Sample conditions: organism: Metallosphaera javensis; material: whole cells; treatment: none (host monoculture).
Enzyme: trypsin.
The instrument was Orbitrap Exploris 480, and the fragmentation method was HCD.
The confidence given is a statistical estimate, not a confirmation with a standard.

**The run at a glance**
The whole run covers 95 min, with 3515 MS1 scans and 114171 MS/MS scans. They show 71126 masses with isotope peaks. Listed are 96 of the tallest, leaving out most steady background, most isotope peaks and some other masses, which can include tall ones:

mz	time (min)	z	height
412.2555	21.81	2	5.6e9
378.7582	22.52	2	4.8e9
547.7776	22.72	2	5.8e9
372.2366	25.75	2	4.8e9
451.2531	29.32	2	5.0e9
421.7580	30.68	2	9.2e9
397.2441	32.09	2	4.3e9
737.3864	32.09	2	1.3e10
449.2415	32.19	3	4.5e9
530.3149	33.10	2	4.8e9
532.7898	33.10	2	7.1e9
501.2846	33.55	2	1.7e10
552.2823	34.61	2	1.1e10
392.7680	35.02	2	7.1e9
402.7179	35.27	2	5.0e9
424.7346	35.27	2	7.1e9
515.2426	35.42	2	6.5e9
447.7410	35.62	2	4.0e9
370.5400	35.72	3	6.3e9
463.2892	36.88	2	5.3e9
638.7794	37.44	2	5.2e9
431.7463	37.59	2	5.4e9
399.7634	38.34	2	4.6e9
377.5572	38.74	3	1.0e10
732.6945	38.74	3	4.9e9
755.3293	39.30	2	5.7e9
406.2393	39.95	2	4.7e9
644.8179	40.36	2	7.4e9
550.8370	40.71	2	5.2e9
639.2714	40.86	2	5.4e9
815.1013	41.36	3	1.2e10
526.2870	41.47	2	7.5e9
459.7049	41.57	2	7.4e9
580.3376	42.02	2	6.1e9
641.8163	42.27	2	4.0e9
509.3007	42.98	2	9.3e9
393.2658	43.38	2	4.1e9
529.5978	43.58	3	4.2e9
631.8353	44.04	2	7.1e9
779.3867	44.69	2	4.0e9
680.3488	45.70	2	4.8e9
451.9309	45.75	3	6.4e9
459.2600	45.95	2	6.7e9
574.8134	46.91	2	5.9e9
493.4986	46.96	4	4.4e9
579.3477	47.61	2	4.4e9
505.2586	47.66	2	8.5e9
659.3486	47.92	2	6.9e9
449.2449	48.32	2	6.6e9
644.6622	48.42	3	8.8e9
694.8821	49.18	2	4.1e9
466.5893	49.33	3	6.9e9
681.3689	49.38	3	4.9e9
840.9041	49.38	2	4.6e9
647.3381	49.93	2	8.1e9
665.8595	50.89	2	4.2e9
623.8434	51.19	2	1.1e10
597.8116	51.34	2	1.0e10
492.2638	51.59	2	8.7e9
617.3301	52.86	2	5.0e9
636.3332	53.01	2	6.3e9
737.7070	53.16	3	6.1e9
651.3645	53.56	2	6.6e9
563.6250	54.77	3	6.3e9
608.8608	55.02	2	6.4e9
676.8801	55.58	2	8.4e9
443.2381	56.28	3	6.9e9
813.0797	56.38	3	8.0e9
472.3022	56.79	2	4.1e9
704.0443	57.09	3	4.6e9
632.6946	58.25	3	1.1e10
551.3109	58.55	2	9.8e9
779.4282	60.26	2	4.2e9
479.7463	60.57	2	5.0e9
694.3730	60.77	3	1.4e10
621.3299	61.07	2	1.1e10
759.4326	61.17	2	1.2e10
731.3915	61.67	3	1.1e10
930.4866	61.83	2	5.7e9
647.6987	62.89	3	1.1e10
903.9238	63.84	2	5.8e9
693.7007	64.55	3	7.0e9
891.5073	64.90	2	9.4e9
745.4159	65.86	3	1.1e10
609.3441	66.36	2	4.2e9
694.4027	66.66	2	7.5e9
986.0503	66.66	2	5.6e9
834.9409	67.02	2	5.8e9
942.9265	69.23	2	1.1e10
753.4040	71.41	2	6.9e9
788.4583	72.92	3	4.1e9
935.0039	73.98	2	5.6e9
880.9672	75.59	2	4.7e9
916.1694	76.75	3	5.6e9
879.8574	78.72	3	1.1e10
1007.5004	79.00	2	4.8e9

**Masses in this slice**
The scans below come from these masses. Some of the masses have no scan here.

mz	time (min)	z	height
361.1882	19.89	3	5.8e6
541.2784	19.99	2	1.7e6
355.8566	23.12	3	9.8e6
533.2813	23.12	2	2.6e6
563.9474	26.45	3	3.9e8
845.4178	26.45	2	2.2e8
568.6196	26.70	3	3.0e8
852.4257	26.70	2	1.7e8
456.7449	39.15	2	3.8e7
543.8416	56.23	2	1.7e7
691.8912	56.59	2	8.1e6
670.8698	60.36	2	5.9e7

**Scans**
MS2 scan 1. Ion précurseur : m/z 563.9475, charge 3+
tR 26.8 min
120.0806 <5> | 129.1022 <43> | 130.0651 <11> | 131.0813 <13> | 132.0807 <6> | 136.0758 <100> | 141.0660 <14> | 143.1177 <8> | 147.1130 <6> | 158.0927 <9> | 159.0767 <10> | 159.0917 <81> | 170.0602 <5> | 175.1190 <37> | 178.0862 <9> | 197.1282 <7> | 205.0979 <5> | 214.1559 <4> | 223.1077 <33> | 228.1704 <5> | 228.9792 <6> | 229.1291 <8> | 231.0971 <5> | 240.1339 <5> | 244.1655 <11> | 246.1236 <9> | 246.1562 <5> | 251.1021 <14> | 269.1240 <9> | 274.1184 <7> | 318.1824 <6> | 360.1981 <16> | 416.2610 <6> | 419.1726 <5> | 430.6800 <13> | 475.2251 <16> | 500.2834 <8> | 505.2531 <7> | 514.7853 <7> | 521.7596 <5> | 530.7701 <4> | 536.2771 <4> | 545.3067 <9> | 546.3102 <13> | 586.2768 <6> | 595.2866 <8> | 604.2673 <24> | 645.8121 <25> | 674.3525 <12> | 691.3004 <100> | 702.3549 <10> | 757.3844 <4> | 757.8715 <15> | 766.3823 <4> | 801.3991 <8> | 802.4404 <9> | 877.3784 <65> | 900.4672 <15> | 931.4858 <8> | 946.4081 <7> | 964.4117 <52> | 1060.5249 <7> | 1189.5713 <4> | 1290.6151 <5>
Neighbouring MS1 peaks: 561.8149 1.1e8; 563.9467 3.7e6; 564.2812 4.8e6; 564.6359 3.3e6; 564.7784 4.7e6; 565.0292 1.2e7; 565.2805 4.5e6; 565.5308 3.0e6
Interpretation: GTQLTEEEKEELQR (confidence 99%)
Assigned peaks: 175.1190 -> y1+, 416.2610 -> y3+, 545.3067 -> y4+, 674.3525 -> y5+, 802.4404 -> y6+, 931.4858 -> y7+, 1060.5249 -> y8+, 530.7701 -> y8++, 1189.5713 -> y9+, 595.2866 -> y9++, 1290.6151 -> y10+, 645.8121 -> y10++, 702.3549 -> y11++, 766.3823 -> y12++, 159.0767 -> b2+, 158.0927 -> y1-NH3+, 521.7596 -> y8-H2O++, 586.2768 -> y9-H2O++, 757.3844 -> y12-H2O++, 757.8715 -> y12-NH3++, 141.0660 -> b2-H2O+, 269.1240 -> b3-H2O+, 131.0813 -> a2+
Likely interfering peptide: YSWSEDNAR [z=2] - 246.1562 -> y2+, 251.1021 -> b2+, 360.1981 -> y3+, 475.2251 -> y4+, 604.2673 -> y5+, 691.3004 -> y6+, 877.3784 -> y7+, 964.4117 -> y8+

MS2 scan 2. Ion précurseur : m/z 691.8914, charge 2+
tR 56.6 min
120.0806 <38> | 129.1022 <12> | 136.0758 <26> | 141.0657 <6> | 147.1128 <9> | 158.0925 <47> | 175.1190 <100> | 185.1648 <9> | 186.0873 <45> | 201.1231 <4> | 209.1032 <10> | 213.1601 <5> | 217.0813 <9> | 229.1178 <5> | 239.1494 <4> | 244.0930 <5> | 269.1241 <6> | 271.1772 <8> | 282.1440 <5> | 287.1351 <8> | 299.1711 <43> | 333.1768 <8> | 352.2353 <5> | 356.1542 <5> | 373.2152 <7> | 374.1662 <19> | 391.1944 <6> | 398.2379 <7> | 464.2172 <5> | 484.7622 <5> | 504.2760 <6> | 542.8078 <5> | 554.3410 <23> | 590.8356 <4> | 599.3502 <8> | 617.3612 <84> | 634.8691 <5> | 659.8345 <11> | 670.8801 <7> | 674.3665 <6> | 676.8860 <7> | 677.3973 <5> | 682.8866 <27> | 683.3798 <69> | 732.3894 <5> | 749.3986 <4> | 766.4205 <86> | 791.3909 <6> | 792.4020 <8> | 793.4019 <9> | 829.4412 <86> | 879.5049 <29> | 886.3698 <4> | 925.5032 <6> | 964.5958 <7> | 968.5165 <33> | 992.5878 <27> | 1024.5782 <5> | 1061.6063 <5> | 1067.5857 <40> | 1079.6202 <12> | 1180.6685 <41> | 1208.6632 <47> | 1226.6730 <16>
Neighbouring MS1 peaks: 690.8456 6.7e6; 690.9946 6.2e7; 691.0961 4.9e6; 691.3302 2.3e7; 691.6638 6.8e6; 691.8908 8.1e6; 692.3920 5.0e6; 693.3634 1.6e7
Interpretation: NALVRPDIISER (confidence 99%)
Assigned peaks: 175.1190 -> y1+, 391.1944 -> y3+, 504.2760 -> y4+, 617.3612 -> y5+, 732.3894 -> y6+, 829.4412 -> y7+, 542.8078 -> y9++, 599.3502 -> y10++, 634.8691 -> y11++, 186.0873 -> b2+, 299.1711 -> b3+, 398.2379 -> b4+, 554.3410 -> b5+, 766.4205 -> b7+, 879.5049 -> b8+, 992.5878 -> b9+, 1079.6202 -> b10+, 1208.6632 -> b11+, 287.1351 -> y2-NH3+, 374.1662 -> y3-NH3+, 968.5165 -> y8-NH3+, 484.7622 -> y8-NH3++, 1067.5857 -> y9-NH3+, 1180.6685 -> y10-NH3+, 590.8356 -> y10-NH3++, 282.1440 -> b3-NH3+, 749.3986 -> b7-NH3+, 1061.6063 -> b10-H2O+, 158.0925 -> a2+, 271.1772 -> a3+, 964.5958 -> a9+, 682.8866 -> precursor-H2O++, 683.3798 -> precursor-NH3++, 185.1648 -> int. LV-CO, 201.1231 -> int. IS, 213.1601 -> int. LV, 217.0813 -> int. SE, 229.1178 -> int. DI

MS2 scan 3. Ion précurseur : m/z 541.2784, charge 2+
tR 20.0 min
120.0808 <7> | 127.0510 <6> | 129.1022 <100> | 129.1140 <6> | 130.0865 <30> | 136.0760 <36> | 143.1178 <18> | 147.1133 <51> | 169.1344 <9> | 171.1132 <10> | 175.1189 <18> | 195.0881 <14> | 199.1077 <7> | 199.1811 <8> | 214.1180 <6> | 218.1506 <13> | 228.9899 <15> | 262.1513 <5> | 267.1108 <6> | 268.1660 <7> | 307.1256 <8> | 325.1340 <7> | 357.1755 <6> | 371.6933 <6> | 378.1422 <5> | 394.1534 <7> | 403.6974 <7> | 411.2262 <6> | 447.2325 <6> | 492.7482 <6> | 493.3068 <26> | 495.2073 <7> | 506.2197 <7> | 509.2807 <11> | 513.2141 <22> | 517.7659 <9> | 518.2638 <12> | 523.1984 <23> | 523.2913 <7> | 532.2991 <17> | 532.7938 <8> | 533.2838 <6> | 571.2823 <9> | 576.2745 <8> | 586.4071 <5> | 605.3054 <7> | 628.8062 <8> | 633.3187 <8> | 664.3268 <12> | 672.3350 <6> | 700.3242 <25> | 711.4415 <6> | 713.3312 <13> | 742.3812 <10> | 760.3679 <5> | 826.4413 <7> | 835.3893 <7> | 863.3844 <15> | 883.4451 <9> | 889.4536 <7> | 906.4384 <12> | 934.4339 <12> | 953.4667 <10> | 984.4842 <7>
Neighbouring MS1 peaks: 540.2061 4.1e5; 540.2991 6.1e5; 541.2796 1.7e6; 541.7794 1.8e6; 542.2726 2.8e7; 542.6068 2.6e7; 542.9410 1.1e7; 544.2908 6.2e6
Interpretation: KFHEVFM[+15.9949]K (confidence 90%)
Assigned peaks: 147.1133 -> y1+, 403.6974 -> y6++, 953.4667 -> y7+, 129.1022 -> y1-H2O+, 130.0865 -> y1-NH3+, 889.4536 -> y7-CH4SO+, 509.2807 -> precursor-CH4SO++, 120.0808 -> immonium F

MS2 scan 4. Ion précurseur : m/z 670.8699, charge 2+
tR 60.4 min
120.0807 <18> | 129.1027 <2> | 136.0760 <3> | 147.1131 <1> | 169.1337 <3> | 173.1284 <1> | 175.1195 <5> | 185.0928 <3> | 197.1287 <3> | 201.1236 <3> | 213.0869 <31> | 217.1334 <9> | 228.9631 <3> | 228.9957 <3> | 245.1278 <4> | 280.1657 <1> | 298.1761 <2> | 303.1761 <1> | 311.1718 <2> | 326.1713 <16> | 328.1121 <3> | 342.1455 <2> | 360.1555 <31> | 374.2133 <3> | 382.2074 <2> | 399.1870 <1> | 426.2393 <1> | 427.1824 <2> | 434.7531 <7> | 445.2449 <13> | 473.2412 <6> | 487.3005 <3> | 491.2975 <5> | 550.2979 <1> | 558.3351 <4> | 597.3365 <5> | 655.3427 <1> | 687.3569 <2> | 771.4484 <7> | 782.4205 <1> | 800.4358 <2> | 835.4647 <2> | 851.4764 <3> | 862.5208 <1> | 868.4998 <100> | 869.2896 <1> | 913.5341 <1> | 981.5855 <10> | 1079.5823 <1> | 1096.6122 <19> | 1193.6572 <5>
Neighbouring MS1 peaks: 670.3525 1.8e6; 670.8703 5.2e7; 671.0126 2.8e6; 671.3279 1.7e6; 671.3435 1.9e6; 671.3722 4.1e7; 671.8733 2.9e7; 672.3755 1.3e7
Interpretation: FPDLPVNALAQR (confidence 99%)
Assigned peaks: 175.1195 -> y1+, 303.1761 -> y2+, 374.2133 -> y3+, 487.3005 -> y4+, 558.3351 -> y5+, 771.4484 -> y7+, 868.4998 -> y8+, 434.7531 -> y8++, 981.5855 -> y9+, 491.2975 -> y9++, 1096.6122 -> y10+, 1193.6572 -> y11+, 597.3365 -> y11++, 245.1278 -> b2+, 360.1555 -> b3+, 473.2412 -> b4+, 851.4764 -> y8-NH3+, 426.2393 -> y8-NH3++, 1079.5823 -> y10-NH3+, 342.1455 -> b3-H2O+, 217.1334 -> a2+, 445.2449 -> a4+, 169.1337 -> int. PV-CO, 185.0928 -> int. PD-CO, 197.1287 -> int. PV, 213.0869 -> int. PD, 311.1718 -> int. PVN, 326.1713 -> int. PDL, 382.2074 -> int. PVNA, 120.0807 -> immonium F

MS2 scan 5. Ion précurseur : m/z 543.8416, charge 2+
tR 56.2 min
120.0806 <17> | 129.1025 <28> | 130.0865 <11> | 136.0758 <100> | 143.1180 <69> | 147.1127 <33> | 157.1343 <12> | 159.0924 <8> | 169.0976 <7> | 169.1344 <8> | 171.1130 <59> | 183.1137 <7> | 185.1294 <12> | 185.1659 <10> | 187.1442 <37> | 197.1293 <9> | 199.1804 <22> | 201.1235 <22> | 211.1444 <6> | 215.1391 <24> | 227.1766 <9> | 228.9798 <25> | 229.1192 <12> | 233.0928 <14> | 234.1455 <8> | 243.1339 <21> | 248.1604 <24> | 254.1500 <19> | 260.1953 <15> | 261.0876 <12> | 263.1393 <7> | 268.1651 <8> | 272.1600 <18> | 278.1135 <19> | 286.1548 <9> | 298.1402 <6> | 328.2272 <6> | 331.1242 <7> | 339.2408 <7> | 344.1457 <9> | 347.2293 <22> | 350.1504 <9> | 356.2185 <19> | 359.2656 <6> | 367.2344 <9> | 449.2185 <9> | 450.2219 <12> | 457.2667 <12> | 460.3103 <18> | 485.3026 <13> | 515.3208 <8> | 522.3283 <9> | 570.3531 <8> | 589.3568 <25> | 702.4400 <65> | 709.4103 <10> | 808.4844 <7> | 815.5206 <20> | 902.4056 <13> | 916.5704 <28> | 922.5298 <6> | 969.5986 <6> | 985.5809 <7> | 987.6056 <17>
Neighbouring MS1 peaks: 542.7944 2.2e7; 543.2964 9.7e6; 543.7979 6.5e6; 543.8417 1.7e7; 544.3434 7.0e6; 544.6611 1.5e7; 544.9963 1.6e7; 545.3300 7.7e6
Interpretation: VATLIEIVTK (confidence 99%)
Assigned peaks: 147.1127 -> y1+, 248.1604 -> y2+, 347.2293 -> y3+, 460.3103 -> y4+, 589.3568 -> y5+, 702.4400 -> y6+, 815.5206 -> y7+, 916.5704 -> y8+, 987.6056 -> y9+, 171.1130 -> b2+, 272.1600 -> b3+, 129.1025 -> y1-H2O+, 130.0865 -> y1-NH3+, 969.5986 -> y9-H2O+, 485.3026 -> y9-H2O++, 254.1500 -> b3-H2O+, 367.2344 -> b4-H2O+, 143.1180 -> a2+, 183.1137 -> int. VT-H2O, 187.1442 -> int. TL-CO, 197.1293 -> int. TL-H2O, 199.1804 -> int. LI-CO, 201.1235 -> int. VT, 215.1391 -> int. TL, 227.1766 -> int. LI, 243.1339 -> int. IE, 356.2185 -> int. LIE, 457.2667 -> int. TLIE

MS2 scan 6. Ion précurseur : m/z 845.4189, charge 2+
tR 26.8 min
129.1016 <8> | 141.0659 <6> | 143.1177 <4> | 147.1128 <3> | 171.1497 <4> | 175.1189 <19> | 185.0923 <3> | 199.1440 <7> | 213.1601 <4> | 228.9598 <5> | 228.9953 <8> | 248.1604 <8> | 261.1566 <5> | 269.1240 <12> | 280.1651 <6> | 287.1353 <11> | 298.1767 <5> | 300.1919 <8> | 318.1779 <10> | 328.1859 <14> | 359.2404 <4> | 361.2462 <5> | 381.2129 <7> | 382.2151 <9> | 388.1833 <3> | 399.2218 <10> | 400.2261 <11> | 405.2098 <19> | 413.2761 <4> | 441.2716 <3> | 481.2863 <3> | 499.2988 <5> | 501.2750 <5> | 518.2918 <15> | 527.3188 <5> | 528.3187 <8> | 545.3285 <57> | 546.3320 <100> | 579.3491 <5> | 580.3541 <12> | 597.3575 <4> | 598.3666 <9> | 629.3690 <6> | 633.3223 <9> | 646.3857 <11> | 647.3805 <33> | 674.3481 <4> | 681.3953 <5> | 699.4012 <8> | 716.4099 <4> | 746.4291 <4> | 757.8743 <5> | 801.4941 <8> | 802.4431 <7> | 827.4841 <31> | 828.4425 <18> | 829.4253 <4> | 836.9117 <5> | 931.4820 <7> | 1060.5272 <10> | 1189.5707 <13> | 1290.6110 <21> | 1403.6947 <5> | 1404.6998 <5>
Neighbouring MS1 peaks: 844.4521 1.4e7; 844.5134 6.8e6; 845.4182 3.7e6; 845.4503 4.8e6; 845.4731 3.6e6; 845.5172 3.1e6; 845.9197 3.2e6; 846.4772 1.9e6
The same neutral mass as scan 1, in a different charge state and at about the same time. Recurring here: scan 1's y1+, y5+, y6+, y7+, y8+, y9+ and y10+.
Interpretation: GTQLTEEEKEELQR (confidence 99%)
Assigned peaks: 175.1189 -> y1+, 674.3481 -> y5+, 802.4431 -> y6+, 931.4820 -> y7+, 1060.5272 -> y8+, 1189.5707 -> y9+, 1290.6110 -> y10+, 1403.6947 -> y11+, 287.1353 -> b3+, 757.8743 -> y12-NH3++, 141.0659 -> b2-H2O+, 269.1240 -> b3-H2O+, 836.9117 -> precursor-NH3++, 1404.6998 -> y11+ M+1

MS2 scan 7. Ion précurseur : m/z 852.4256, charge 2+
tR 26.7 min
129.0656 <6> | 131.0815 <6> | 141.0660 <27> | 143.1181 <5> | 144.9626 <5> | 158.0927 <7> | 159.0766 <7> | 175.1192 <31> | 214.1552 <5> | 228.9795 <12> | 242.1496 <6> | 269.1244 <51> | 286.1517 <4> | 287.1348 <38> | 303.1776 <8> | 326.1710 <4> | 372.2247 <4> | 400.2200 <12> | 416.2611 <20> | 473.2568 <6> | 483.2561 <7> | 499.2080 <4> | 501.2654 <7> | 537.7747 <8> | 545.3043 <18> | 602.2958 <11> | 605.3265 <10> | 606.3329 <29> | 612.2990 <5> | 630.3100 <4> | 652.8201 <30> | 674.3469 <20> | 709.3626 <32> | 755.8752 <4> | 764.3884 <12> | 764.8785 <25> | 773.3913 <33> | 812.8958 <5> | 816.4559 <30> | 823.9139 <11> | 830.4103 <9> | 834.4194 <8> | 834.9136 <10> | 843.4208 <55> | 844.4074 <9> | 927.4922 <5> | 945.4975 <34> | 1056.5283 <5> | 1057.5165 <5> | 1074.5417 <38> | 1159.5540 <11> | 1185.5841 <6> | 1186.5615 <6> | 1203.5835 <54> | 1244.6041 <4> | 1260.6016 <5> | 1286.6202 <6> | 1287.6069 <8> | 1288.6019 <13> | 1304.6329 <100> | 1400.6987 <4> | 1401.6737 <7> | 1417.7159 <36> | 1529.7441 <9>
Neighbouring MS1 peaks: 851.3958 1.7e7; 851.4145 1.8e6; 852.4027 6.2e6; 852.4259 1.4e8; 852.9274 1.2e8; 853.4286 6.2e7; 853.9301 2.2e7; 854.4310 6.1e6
Compared with scan 6, the neutral mass is about 14.01 Da heavier. The peaks in common include that scan's b3+, y1+ and y5+. Moved by the same mass: scan 6's y6+ to 816.4559, y7+ to 945.4975, y8+ to 1074.5417, y9+ to 1203.5835, y10+ to 1304.6329.
Interpretation: GTQLTEEEK[+14.0157]EELQR (confidence 90%)
Assigned peaks: 175.1192 -> y1+, 303.1776 -> y2+, 416.2611 -> y3+, 545.3043 -> y4+, 674.3469 -> y5+, 816.4559 -> y6+, 945.4975 -> y7+, 473.2568 -> y7++, 1074.5417 -> y8+, 537.7747 -> y8++, 1203.5835 -> y9+, 602.2958 -> y9++, 1304.6329 -> y10+, 652.8201 -> y10++, 1417.7159 -> y11+, 709.3626 -> y11++, 773.3913 -> y12++, 823.9139 -> y13++, 159.0766 -> b2+, 287.1348 -> b3+, 400.2200 -> b4+, 501.2654 -> b5+, 630.3100 -> b6+, 1159.5540 -> b10+, 1288.6019 -> b11+, 1401.6737 -> b12+, 1529.7441 -> b13+, 158.0927 -> y1-NH3+, 286.1517 -> y2-NH3+, 927.4922 -> y7-H2O+, 1056.5283 -> y8-H2O+, 1057.5165 -> y8-NH3+, 1185.5841 -> y9-H2O+, 1186.5615 -> y9-NH3+, 1286.6202 -> y10-H2O+, 1287.6069 -> y10-NH3+, 1400.6987 -> y11-NH3+, 764.3884 -> y12-H2O++, 764.8785 -> y12-NH3++, 141.0660 -> b2-H2O+, 269.1244 -> b3-H2O+, 483.2561 -> b5-H2O+, 612.2990 -> b6-H2O+, 131.0815 -> a2+, 372.2247 -> a4+, 1260.6016 -> a11+, 843.4208 -> precursor-H2O++, 214.1552 -> int. QL-CO, 242.1496 -> int. QL

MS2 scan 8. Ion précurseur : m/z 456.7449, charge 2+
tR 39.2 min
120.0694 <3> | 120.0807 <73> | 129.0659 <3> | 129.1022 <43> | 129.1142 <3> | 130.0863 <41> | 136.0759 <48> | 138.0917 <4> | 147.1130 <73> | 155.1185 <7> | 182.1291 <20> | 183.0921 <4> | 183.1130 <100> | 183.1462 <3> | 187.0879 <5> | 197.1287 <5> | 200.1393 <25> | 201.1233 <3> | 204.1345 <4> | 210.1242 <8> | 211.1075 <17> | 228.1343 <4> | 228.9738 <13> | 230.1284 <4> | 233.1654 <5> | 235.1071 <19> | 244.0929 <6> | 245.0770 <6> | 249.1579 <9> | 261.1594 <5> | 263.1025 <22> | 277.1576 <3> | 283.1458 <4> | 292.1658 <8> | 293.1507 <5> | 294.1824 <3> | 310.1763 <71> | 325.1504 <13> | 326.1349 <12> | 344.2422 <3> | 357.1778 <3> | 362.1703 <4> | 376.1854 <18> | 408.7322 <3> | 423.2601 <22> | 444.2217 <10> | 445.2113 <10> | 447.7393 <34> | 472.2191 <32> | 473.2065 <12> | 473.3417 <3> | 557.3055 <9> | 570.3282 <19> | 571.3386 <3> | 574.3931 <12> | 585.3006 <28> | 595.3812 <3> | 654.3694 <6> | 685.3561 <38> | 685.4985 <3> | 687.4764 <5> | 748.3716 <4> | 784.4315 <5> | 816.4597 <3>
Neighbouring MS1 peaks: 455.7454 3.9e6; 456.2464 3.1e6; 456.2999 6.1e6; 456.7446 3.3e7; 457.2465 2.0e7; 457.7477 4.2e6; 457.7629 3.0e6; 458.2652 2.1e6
Interpretation: QVDFLYK (confidence 99%)
Assigned peaks: 147.1130 -> y1+, 310.1763 -> y2+, 423.2601 -> y3+, 570.3282 -> y4+, 685.3561 -> y5+, 784.4315 -> y6+, 228.1343 -> b2+, 129.1022 -> y1-H2O+, 130.0863 -> y1-NH3+, 292.1658 -> y2-H2O+, 293.1507 -> y2-NH3+, 277.1576 -> y4-NH3++, 210.1242 -> b2-H2O+, 211.1075 -> b2-NH3+, 325.1504 -> b3-H2O+, 326.1349 -> b3-NH3+, 472.2191 -> b4-H2O+, 473.2065 -> b4-NH3+, 585.3006 -> b5-H2O+, 748.3716 -> b6-H2O+, 200.1393 -> a2+, 447.7393 -> precursor-H2O++, 233.1654 -> int. FL-CO, 235.1071 -> int. DF-CO, 261.1594 -> int. FL, 263.1025 -> int. DF, 362.1703 -> int. VDF, 376.1854 -> int. DFL, 120.0807 -> immonium F, 136.0759 -> immonium Y

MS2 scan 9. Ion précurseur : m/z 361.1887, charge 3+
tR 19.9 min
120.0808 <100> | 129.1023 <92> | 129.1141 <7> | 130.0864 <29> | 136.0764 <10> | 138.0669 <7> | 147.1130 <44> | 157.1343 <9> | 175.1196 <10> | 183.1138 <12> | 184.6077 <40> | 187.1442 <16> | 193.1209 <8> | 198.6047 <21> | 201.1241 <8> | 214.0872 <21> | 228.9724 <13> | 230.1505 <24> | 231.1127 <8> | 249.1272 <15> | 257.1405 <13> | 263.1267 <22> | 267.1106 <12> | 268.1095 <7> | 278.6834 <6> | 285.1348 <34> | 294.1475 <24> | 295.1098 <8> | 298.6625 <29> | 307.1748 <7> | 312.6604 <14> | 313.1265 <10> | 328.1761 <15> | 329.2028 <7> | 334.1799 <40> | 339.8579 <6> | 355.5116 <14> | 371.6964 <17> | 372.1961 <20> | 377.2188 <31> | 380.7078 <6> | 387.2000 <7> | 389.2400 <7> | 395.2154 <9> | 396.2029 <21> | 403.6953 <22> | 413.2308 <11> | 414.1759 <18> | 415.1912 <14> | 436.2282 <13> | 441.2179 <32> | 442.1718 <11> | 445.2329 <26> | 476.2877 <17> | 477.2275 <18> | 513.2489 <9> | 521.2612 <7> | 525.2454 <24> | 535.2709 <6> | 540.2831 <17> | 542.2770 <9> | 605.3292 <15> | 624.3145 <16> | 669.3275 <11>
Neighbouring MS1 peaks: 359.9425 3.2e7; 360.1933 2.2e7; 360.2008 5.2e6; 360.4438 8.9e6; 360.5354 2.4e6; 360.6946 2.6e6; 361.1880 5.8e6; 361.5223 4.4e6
Interpretation: KFHEVFM[+15.9949]K (confidence 99%)
Assigned peaks: 147.1130 -> y1+, 294.1475 -> y2+, 441.2179 -> y3+, 540.2831 -> y4+, 669.3275 -> y5+, 403.6953 -> y6++, 477.2275 -> y7++, 413.2308 -> b3+, 542.2770 -> b4+, 129.1023 -> y1-H2O+, 130.0864 -> y1-NH3+, 230.1505 -> y2-CH4SO+, 377.2188 -> y3-CH4SO+, 476.2877 -> y4-CH4SO+, 605.3292 -> y5-CH4SO+, 371.6964 -> y6-CH4SO++, 445.2329 -> y7-CH4SO++, 395.2154 -> b3-H2O+, 396.2029 -> b3-NH3+, 198.6047 -> b3-NH3++, 525.2454 -> b4-NH3+, 263.1267 -> b4-NH3++, 624.3145 -> b5-NH3+, 312.6604 -> b5-NH3++, 339.8579 -> precursor-CH4SO+++, 355.5116 -> precursor-NH3+++, 414.1759 -> int. FHE, 513.2489 -> int. FHEV, 120.0808 -> immonium F

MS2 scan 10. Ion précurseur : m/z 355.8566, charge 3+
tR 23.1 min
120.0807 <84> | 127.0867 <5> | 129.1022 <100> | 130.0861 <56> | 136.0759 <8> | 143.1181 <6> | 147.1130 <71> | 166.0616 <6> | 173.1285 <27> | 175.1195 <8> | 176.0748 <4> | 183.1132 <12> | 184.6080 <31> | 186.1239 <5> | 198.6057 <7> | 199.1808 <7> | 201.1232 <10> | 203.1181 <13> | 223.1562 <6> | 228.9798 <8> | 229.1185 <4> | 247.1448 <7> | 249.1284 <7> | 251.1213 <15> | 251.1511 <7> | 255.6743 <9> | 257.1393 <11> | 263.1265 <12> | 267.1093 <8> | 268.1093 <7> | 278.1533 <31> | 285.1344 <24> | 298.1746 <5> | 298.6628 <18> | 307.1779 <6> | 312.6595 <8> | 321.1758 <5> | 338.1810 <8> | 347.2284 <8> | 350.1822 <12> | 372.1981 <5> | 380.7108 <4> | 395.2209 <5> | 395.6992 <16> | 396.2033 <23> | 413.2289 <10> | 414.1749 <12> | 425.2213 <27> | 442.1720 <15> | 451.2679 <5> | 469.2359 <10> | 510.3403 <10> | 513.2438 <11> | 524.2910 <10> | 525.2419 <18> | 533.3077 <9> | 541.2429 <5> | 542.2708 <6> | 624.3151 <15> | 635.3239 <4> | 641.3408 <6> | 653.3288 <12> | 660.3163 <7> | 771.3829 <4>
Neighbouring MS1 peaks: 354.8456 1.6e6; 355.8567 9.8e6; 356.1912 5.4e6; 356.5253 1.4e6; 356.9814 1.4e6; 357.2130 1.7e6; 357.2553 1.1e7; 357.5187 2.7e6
Against scan 9, this peptide measures about 16.00 Da lighter. Recurring here: that scan's b3+, b4+ and y1+. Shifted by that mass, divided by the ion's charge: scan 9's y2+ to 278.1533, y3+ to 425.2213, y4+ to 524.2910, y5+ to 653.3288, y6++ to 395.6992.
Interpretation: KFHEVFMK (confidence 99%)
Assigned peaks: 147.1130 -> y1+, 278.1533 -> y2+, 425.2213 -> y3+, 524.2910 -> y4+, 653.3288 -> y5+, 395.6992 -> y6++, 469.2359 -> y7++, 413.2289 -> b3+, 542.2708 -> b4+, 641.3408 -> b5+, 321.1758 -> b5++, 129.1022 -> y1-H2O+, 130.0861 -> y1-NH3+, 635.3239 -> y5-H2O+, 395.2209 -> b3-H2O+, 396.2033 -> b3-NH3+, 198.6057 -> b3-NH3++, 525.2419 -> b4-NH3+, 263.1265 -> b4-NH3++, 624.3151 -> b5-NH3+, 312.6595 -> b5-NH3++, 771.3829 -> b6-NH3+, 350.1822 -> precursor-NH3+++, 201.1232 -> int. EV-CO, 229.1185 -> int. EV, 247.1448 -> int. VF, 257.1393 -> int. FH-CO, 267.1093 -> int. HE, 285.1344 -> int. FH, 414.1749 -> int. FHE, 513.2438 -> int. FHEV, 120.0807 -> immonium F

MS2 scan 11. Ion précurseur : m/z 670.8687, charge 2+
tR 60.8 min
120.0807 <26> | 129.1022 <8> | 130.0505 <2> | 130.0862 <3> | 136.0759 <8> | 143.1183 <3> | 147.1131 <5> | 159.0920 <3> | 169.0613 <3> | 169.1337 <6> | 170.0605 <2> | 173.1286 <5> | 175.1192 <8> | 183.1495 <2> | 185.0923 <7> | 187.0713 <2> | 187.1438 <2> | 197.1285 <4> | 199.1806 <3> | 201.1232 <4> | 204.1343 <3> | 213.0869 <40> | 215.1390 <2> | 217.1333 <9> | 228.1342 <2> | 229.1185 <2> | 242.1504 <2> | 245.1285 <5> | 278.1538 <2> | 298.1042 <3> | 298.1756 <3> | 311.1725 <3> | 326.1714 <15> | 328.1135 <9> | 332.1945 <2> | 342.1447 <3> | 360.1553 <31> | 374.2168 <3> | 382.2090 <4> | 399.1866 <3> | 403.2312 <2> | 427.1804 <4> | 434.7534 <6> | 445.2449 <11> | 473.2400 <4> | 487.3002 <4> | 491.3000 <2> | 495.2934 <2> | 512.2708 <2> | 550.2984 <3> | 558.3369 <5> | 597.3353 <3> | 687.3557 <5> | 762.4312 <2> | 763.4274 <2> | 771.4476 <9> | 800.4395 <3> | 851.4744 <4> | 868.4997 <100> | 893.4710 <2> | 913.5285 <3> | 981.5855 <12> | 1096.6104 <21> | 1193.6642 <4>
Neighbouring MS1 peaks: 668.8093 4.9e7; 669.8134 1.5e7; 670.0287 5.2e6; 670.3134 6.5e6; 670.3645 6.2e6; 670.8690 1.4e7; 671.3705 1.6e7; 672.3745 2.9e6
Same precursor as scan 4 and at about the same time. Shared peaks include that scan's y7+, y8+, y8++, y9+, y9++, y10+, y11+ and y11++.
Interpretation: FPDLPVNALAQR (confidence 99%)
Assigned peaks: 175.1192 -> y1+, 374.2168 -> y3+, 487.3002 -> y4+, 558.3369 -> y5+, 771.4476 -> y7+, 868.4997 -> y8+, 434.7534 -> y8++, 981.5855 -> y9+, 491.3000 -> y9++, 1096.6104 -> y10+, 1193.6642 -> y11+, 597.3353 -> y11++, 245.1285 -> b2+, 360.1553 -> b3+, 473.2400 -> b4+, 851.4744 -> y8-NH3+, 342.1447 -> b3-H2O+, 217.1333 -> a2+, 445.2449 -> a4+, 169.1337 -> int. PV-CO, 185.0923 -> int. PD-CO, 197.1285 -> int. PV, 201.1232 -> int. DL-CO, 213.0869 -> int. PD, 229.1185 -> int. DL, 311.1725 -> int. PVN, 326.1714 -> int. PDL, 382.2090 -> int. PVNA, 495.2934 -> int. PVNAL, 120.0807 -> immonium F

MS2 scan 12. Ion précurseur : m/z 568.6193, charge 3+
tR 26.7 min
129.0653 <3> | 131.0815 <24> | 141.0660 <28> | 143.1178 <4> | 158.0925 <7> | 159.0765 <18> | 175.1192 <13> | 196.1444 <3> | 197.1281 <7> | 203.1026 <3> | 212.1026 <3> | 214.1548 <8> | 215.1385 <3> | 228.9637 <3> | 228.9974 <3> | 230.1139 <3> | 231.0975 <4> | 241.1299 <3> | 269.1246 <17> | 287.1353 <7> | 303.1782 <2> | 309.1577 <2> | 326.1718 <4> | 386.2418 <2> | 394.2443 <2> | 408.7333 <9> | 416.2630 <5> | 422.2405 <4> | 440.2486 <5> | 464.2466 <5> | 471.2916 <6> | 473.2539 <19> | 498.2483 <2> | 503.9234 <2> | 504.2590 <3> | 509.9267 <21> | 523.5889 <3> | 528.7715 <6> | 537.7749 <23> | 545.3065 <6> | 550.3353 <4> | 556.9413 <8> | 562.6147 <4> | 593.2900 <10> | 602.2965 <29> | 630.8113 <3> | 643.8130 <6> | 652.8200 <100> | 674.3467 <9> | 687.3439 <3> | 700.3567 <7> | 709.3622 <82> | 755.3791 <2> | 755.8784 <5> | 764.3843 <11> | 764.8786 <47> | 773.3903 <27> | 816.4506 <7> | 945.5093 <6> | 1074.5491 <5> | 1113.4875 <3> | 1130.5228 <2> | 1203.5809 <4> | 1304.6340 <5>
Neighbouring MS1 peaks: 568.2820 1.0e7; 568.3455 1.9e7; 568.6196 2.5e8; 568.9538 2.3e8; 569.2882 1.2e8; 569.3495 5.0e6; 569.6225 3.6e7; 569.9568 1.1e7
Same neutral mass as scan 7, in a different charge state and at about the same time. Recurring here: that scan's y8+, y8++, y9+, y9++, y10+, y10++, y11++ and y12++.
Interpretation: GTQLTEEEK[+14.0157]EELQR (confidence 90%)
Assigned peaks: 175.1192 -> y1+, 303.1782 -> y2+, 416.2630 -> y3+, 545.3065 -> y4+, 674.3467 -> y5+, 816.4506 -> y6+, 408.7333 -> y6++, 945.5093 -> y7+, 473.2539 -> y7++, 1074.5491 -> y8+, 537.7749 -> y8++, 1203.5809 -> y9+, 602.2965 -> y9++, 1304.6340 -> y10+, 652.8200 -> y10++, 709.3622 -> y11++, 773.3903 -> y12++, 159.0765 -> b2+, 287.1353 -> b3+, 158.0925 -> y1-NH3+, 464.2466 -> y7-H2O++, 528.7715 -> y8-H2O++, 593.2900 -> y9-H2O++, 643.8130 -> y10-H2O++, 700.3567 -> y11-H2O++, 764.3843 -> y12-H2O++, 764.8786 -> y12-NH3++, 141.0660 -> b2-H2O+, 269.1246 -> b3-H2O+, 131.0815 -> a2+, 562.6147 -> precursor-H2O+++, 197.1281 -> int. LT-H2O, 203.1026 -> int. TE-CO, 212.1026 -> int. TQ-H2O, 215.1385 -> int. LT, 230.1139 -> int. TQ, 231.0975 -> int. TE

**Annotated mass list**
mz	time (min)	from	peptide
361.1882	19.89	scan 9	KFHEVFM[+15.9949]K
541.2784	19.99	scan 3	KFHEVFM[+15.9949]K
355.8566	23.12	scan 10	KFHEVFMK
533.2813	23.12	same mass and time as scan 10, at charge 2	KFHEVFMK
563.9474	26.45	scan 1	GTQLTEEEKEELQR
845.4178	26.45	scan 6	GTQLTEEEKEELQR
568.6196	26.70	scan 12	GTQLTEEEK[+14.0157]EELQR
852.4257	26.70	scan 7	GTQLTEEEK[+14.0157]EELQR
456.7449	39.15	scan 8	QVDFLYK
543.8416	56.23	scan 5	VATLIEIVTK
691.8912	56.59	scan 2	NALVRPDIISER
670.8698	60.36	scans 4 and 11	FPDLPVNALAQR